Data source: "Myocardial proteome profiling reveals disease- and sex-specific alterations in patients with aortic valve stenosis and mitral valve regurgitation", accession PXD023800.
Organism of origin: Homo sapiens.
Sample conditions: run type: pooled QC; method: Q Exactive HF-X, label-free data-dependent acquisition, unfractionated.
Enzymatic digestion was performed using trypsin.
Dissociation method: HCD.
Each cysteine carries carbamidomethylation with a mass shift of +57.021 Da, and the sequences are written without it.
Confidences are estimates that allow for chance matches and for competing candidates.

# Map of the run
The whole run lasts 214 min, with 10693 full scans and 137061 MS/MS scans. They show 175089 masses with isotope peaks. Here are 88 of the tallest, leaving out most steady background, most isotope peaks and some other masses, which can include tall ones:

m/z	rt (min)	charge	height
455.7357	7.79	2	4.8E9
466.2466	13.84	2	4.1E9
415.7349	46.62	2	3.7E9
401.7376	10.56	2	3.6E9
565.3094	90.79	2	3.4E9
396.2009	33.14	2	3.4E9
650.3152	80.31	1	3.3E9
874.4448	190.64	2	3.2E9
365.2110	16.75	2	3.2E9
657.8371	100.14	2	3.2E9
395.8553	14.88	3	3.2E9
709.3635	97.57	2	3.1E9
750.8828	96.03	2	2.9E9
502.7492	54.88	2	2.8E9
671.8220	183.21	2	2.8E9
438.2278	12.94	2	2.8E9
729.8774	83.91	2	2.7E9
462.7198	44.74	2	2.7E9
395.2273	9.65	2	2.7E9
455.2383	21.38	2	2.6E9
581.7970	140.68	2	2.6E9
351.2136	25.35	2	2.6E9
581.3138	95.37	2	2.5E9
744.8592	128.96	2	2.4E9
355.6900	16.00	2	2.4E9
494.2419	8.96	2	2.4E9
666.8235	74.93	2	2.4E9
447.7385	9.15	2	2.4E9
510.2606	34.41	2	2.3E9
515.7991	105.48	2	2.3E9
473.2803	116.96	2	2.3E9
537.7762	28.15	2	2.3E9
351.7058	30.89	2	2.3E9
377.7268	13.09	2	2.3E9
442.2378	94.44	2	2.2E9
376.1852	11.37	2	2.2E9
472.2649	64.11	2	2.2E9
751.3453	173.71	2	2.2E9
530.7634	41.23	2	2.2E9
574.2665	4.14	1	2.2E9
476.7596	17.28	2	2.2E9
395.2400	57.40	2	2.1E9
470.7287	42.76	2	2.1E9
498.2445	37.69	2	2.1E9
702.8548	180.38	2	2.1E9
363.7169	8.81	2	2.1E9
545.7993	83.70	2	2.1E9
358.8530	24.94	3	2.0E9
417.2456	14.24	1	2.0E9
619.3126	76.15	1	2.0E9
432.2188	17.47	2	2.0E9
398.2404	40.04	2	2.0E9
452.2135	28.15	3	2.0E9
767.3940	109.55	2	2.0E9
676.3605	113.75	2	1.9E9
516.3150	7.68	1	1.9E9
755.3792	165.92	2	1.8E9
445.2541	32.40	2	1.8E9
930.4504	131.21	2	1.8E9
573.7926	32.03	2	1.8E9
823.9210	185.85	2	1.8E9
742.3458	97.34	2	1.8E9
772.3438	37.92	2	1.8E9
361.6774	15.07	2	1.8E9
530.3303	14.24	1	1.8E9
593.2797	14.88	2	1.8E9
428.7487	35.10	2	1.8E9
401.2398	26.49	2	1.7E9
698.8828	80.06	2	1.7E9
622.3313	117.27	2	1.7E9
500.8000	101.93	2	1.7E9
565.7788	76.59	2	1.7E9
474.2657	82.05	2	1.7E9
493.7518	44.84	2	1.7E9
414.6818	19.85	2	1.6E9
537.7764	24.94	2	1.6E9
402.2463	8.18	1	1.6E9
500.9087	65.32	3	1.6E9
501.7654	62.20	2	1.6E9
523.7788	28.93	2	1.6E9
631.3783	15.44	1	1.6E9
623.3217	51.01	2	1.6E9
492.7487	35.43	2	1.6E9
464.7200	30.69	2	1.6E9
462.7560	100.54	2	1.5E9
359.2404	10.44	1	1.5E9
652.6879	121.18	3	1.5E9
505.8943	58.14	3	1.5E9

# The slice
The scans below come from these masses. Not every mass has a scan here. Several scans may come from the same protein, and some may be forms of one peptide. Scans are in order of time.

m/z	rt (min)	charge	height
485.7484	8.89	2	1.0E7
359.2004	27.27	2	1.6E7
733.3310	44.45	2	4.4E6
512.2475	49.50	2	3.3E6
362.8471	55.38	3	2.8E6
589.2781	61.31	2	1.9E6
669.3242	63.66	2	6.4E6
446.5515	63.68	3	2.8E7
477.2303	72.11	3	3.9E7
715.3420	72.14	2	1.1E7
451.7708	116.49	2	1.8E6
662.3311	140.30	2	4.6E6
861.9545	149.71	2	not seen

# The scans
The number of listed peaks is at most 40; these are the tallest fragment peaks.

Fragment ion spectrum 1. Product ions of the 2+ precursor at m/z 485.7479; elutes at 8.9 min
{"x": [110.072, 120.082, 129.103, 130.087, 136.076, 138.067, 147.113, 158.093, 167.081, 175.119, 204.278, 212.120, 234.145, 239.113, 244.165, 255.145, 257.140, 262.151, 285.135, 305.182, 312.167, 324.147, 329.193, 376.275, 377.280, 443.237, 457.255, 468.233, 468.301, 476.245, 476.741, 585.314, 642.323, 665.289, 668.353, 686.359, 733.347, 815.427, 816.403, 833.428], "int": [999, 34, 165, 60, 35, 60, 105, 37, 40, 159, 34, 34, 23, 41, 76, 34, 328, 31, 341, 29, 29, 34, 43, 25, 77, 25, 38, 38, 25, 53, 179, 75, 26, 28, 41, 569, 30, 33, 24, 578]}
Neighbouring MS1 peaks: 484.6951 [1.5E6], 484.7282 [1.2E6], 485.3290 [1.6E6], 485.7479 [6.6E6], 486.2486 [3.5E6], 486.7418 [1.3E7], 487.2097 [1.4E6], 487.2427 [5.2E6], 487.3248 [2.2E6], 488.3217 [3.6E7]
Peak identities: 175.119 is y1 +R; 329.193 is y3 +GP; 457.255 is y4 +Q; 585.314 is y5 +Q; 686.359 is y6 +T; 833.428 is y7 +F; 285.135 is b2 +HF; 158.093 is y1-17; 255.145 is y2-17; 312.167 is y3-17; 668.353 is y6-18; 816.403 is y7-17; 257.140 is a2; 476.741 is precursor-18^2; 110.072 is immonium H; 120.082 is immonium F
Best match: HFTQQGPR (0.99)

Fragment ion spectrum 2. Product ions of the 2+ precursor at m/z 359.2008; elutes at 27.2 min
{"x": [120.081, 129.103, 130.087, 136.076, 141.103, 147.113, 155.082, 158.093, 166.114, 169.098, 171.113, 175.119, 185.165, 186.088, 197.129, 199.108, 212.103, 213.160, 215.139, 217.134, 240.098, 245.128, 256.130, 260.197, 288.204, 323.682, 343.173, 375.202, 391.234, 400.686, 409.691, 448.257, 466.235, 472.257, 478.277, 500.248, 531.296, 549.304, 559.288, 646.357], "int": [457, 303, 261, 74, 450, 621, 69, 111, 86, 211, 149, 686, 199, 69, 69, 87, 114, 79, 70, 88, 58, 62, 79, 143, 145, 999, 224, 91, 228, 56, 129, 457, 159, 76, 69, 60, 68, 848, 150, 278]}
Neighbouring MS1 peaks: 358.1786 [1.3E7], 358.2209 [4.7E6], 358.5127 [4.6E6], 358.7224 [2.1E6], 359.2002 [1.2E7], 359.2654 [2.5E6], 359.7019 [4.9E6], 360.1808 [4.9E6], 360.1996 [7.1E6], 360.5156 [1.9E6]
Peak identities: 147.113 is y1 +K; 391.234 is y3 +PF; 448.257 is y4 +G; 549.304 is y5 +T; 646.357 is y6 +P; 323.682 is y6^2; 169.098 is b2 +AP; 129.103 is y1-18; 130.087 is y1-17; 531.296 is y5-18; 141.103 is a2; 155.082 is internal GP; 171.113 is internal PT-28; 199.108 is internal PT; 217.134 is internal PF-28; 245.128 is internal PF; 256.130 is internal PTG; 500.248 is internal PTGPF; 120.081 is immonium F
Best match: APTGPFK (0.99)

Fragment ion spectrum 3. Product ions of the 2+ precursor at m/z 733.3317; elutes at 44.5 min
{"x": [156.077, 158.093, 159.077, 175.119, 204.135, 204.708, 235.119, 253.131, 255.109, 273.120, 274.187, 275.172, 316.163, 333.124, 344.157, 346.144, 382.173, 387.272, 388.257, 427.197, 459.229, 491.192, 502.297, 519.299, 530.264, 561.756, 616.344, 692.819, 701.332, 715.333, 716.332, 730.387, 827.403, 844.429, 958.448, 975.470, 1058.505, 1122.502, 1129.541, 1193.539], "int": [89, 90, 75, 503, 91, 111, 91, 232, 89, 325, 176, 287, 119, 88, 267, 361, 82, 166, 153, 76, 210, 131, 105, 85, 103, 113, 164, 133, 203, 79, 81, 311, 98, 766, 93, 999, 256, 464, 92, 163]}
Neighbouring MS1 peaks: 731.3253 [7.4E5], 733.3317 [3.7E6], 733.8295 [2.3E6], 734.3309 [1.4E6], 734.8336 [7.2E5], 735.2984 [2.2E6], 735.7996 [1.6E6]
Peak identities: 175.119 is y1 +R; 274.187 is y2 +V; 387.272 is y3 +L; 502.297 is y4 +D; 616.344 is y5 +N; 730.387 is y6 +N; 844.429 is y7 +N; 975.470 is y8 +M; 1122.502 is y9 +M[+15.9949]; 561.756 is y9^2; 1193.539 is y10 +A; 159.077 is b2 +AS; 273.120 is b3 +N; 344.157 is b4 +A; 491.192 is b5 +M[+15.9949]; 158.093 is y1-17; 827.403 is y7-17; 958.448 is y8-17; 1058.505 is y9-64; 1129.541 is y10-64; 255.109 is b3-18; 427.197 is b5-64; 316.163 is a4; 701.332 is precursor-64^2; 333.124 is internal NAM[+15.9949]
Best match: ASNAM[+15.9949]MNNNDLVR (0.99)

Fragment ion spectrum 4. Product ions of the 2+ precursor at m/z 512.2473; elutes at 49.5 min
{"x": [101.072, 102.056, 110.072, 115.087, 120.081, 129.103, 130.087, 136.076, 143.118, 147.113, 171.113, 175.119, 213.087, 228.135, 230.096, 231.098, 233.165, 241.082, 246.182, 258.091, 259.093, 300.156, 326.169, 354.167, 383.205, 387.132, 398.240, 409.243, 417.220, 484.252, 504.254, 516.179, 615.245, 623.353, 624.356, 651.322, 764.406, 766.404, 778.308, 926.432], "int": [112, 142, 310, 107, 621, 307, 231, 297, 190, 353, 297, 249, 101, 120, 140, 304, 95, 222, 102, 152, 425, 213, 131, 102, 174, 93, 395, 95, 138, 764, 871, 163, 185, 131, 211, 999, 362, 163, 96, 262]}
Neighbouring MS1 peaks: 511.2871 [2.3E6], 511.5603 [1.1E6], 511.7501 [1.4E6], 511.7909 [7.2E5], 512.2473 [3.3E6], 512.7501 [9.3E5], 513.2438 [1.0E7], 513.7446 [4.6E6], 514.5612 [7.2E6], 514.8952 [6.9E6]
Peak identities: 147.113 is y1 +K; 246.182 is y2 +V; 409.243 is y3 +Y; 766.404 is y6 +EEV; 926.432 is y7 +C; 258.091 is b2 +PC; 387.132 is b3 +E; 516.179 is b4 +E; 615.245 is b5 +V; 778.308 is b6 +Y; 129.103 is y1-18; 130.087 is y1-17; 230.096 is a2; 102.056 is immonium E; 136.076 is immonium Y
Best match: PCEEVYVK (0.99)

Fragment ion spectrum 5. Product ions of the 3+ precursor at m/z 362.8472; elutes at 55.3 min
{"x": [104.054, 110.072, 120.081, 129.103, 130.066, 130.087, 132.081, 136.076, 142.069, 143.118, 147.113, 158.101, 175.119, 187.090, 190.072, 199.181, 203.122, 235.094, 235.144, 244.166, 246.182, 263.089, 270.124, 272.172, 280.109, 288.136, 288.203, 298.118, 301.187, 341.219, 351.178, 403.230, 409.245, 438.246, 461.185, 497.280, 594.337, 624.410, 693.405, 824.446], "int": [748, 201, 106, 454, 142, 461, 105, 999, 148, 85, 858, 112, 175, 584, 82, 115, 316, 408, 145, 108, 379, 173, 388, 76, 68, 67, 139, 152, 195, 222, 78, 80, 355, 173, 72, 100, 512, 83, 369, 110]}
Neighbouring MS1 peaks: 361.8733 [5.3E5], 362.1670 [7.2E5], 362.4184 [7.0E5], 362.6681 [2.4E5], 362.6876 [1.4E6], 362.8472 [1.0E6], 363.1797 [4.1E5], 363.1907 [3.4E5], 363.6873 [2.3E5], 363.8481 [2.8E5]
Peak identities: 147.113 is y1 +K; 244.166 is y2 +P; 301.187 is y3 +G; 438.246 is y4 +H; 594.337 is y6 +GV; 693.405 is y7 +V; 824.446 is y8 +M; 263.089 is b2 +MM; 129.103 is y1-18; 130.087 is y1-17; 235.094 is a2; 288.136 is internal MVG; 351.178 is internal GVHG; 104.054 is immonium M; 110.072 is immonium H
Best match: MMMVGVHGPK (0.99)

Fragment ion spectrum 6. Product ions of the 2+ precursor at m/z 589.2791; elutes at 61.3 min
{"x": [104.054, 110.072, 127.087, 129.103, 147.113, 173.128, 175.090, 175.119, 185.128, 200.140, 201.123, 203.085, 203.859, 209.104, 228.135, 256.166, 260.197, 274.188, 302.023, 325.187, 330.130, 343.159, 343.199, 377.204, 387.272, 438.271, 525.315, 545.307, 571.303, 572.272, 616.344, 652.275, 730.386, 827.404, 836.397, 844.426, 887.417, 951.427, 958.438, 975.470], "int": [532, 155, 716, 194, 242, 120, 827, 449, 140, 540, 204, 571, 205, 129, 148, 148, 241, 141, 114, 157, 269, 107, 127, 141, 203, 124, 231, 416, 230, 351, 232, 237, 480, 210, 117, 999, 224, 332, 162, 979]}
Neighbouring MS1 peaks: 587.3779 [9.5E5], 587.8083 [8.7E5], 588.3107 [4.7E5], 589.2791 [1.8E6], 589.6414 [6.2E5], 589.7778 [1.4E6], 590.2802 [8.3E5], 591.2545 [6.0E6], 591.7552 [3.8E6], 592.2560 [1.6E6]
Against scan 3, the neutral mass is about 288.11 Da lighter. Recurring here: scan 3's y1, y2, y3, y5, y6, y7 and y8. Shifted by that mass: scan 3's b5 to 203.085 (b2 here).
Peak identities: 175.119 is y1 +R; 274.188 is y2 +V; 387.272 is y3 +L; 616.344 is y5 +ND; 730.386 is y6 +N; 844.426 is y7 +N; 975.470 is y8 +M; 203.085 is b2 +AM; 827.404 is y7-17; 958.438 is y8-17; 175.090 is a2; 343.159 is internal NDL; 104.054 is immonium M
Best match: AMMNNNDLVR (0.99)

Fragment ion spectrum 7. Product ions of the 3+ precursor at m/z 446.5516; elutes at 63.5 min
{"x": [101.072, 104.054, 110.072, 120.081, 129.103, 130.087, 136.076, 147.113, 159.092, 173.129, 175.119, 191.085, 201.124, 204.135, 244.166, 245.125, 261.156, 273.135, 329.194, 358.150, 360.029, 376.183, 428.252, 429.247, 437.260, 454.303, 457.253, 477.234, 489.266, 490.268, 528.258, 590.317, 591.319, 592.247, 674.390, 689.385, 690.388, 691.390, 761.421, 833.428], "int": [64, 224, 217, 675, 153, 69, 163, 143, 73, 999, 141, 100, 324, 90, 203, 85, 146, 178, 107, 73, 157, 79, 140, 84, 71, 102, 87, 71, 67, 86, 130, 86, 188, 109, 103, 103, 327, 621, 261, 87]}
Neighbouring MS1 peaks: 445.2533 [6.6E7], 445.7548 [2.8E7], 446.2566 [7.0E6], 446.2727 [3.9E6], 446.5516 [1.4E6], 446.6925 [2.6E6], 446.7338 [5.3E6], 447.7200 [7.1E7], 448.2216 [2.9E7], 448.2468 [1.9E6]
Compared with scan 1, the neutral mass is about 367.15 Da heavier. The peaks in common include scan 1's y1, y3, y4 and y7.
Peak identities: 175.119 is y1 +R; 329.194 is y3 +GP; 457.253 is y4 +Q; 833.428 is y7 +FTQ; 477.234 is y8-17^2; 358.150 is internal GYH; 101.072 is immonium Q; 110.072 is immonium H; 120.081 is immonium F; 136.076 is immonium Y
Best match: FGYHFTQQGPR (0.90)
Probable co-eluting peptide: SIVTLDGGK/2 at m/z 445.25, with 147.113 is y1; 201.124 is b2; 204.135 is y2; 261.156 is y3; 376.183 is y4; 489.266 is y5; 590.317 is y6; 689.385 is y7

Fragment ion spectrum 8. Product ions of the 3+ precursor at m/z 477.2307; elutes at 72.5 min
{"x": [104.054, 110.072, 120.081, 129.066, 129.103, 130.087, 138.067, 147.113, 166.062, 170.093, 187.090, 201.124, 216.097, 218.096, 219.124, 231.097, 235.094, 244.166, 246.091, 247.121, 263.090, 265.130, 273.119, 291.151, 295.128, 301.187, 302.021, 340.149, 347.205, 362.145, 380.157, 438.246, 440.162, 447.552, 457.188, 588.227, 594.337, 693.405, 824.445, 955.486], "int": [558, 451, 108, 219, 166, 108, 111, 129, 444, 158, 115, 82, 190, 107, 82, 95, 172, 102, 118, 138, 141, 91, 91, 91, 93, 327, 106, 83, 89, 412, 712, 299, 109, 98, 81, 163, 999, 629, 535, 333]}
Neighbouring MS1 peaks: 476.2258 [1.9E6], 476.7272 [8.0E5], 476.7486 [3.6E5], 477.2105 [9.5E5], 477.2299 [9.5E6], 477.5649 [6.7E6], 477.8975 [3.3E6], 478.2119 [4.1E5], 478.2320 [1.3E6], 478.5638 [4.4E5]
Relative to scan 5, this peptide measures about 343.15 Da heavier. The peaks in common include scan 5's y1, y2, y3, y4, y6, y7 and y8.
Peak identities: 147.113 is y1 +K; 244.166 is y2 +P; 301.187 is y3 +G; 438.246 is y4 +H; 594.337 is y6 +GV; 693.405 is y7 +V; 347.205 is y7^2; 824.445 is y8 +M; 955.486 is y9 +M; 129.066 is b2 +AG; 129.103 is y1-18; 130.087 is y1-17; 457.188 is b5-18; 588.227 is b6-18; 216.097 is internal TN; 218.096 is internal NM-28; 235.094 is internal MM-28; 246.091 is internal NM; 263.090 is internal MM; 273.119 is internal GTN; 104.054 is immonium M; 110.072 is immonium H
Best match: AGTNMMMVGVHGPK (0.99)

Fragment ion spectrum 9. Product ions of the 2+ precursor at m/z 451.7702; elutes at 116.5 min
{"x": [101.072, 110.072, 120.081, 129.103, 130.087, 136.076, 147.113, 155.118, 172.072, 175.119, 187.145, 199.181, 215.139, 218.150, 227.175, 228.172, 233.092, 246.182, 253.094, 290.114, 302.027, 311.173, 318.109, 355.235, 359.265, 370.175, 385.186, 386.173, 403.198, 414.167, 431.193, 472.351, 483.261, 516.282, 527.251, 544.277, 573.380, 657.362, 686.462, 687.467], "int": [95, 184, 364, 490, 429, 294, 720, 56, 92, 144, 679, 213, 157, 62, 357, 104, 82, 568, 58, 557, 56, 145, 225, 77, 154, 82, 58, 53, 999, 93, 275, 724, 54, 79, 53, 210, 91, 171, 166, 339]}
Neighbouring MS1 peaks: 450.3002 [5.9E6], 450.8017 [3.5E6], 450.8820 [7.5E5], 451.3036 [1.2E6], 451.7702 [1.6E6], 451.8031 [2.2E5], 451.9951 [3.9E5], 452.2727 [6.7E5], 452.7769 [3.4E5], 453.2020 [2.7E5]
Peak identities: 147.113 is y1 +K; 246.182 is y2 +V; 359.265 is y3 +I; 472.351 is y4 +L; 318.109 is b3 +GD[-18.0106]Y; 431.193 is b4 +I; 544.277 is b5 +L; 657.362 is b6 +I; 129.103 is y1-18; 130.087 is y1-17; 228.172 is y2-18; 290.114 is a3; 403.198 is a4; 516.282 is a5; 199.181 is internal IL-28; 227.175 is internal IL; 136.076 is immonium Y
Best match: GD[-18.0106]YILIVK (0.85) / anything else (0.15)

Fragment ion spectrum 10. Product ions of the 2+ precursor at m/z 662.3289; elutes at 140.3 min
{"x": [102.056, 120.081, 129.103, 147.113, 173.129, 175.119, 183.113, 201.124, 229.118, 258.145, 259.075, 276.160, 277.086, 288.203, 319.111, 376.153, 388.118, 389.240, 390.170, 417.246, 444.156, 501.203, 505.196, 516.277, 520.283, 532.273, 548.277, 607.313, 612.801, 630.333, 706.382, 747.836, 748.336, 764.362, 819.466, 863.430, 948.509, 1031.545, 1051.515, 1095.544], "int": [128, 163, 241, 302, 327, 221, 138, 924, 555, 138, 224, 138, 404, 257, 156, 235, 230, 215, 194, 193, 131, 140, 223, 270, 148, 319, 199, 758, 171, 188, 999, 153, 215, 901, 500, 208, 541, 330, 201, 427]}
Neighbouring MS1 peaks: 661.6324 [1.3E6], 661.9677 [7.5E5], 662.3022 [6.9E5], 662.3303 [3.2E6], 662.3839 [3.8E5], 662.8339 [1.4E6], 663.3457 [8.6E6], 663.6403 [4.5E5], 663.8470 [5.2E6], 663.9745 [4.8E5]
Peak identities: 147.113 is y1 +K; 276.160 is y2 +E; 389.240 is y3 +L; 520.283 is y4 +M; 607.313 is y5 +S; 706.382 is y6 +V; 819.466 is y7 +I; 948.509 is y8 +E; 1095.544 is y9 +M[+15.9949]; 548.277 is y9^2; 612.801 is y10^2 +E; 229.118 is b2 +VE; 376.153 is b3 +M[+15.9949]; 505.196 is b4 +E; 129.103 is y1-18; 258.145 is y2-18; 1031.545 is y9-64; 516.277 is y9-64^2; 201.124 is a2; 630.333 is precursor-64^2; 259.075 is internal EM[+15.9949]-18; 277.086 is internal EM[+15.9949]; 390.170 is internal M[+15.9949]EI; 102.056 is immonium E
Best match: VEM[+15.9949]EIVSMLEK (0.99)

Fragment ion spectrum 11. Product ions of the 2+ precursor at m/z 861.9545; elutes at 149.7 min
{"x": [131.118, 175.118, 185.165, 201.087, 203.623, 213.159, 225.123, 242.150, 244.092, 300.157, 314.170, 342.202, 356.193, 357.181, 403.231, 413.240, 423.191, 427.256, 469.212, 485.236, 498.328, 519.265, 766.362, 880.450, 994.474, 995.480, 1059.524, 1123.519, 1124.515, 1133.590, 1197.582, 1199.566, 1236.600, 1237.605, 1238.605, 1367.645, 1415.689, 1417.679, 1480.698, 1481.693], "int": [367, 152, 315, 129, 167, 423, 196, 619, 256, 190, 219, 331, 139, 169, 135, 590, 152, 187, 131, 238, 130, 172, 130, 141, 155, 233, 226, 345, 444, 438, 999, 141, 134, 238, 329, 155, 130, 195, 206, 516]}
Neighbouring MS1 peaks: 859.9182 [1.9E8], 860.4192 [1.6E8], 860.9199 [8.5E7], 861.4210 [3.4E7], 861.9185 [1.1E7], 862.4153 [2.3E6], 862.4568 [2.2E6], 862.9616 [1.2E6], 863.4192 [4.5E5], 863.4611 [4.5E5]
Peak identities: 423.191 is y3 +EM[+15.9949]K; 1197.582 is y10; 213.159 is b2 +LV; 342.202 is b3 +E; 413.240 is b4 +A; 1133.590 is y10-64; 185.165 is a2; 300.157 is internal VEA; 314.170 is internal EAL
Best match: LVEALPYNTSLVEM[+15.9949]K (0.90)

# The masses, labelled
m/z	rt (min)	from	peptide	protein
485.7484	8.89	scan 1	HFTQQGPR	TMOD1 (or a close relative)
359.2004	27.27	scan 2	APTGPFK	TMOD1
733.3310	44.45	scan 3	ASNAM[+15.9949]MNNNDLVR	TMOD1
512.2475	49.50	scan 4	PCEEVYVK	FLNC
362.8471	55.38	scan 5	MMMVGVHGPK	FLNC
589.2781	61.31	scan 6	AMMNNNDLVR	TMOD1
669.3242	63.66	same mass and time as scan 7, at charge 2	FGYHFTQQGPR	TMOD1 (or a close relative)
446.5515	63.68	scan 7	FGYHFTQQGPR	TMOD1 (or a close relative)
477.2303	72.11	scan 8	AGTNMMMVGVHGPK	FLNC
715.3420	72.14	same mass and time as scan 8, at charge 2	AGTNMMMVGVHGPK	FLNC
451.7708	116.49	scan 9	GD[-18.0106]YILIVK	FLNC
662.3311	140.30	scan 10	VEM[+15.9949]EIVSMLEK	TMOD1
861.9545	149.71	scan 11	LVEALPYNTSLVEM[+15.9949]K	TMOD1

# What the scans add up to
- Scans 1, 2, 3, 6, 7, 10 and 11: 7 peptides of Tropomodulin-1 (TMOD1, P28289). These scans cover residues 57-63, 272-286, 298-308, 315-325 and 328-340 of its 359 residues. 2 of the peptides could also come from a close relative.
- Scans 4, 5, 8 and 9: 4 peptides of Filamin-C (FLNC, Q14315). These scans cover residues 2663-2676, 2678-2685 and 2702-2709 of its 2725 residues.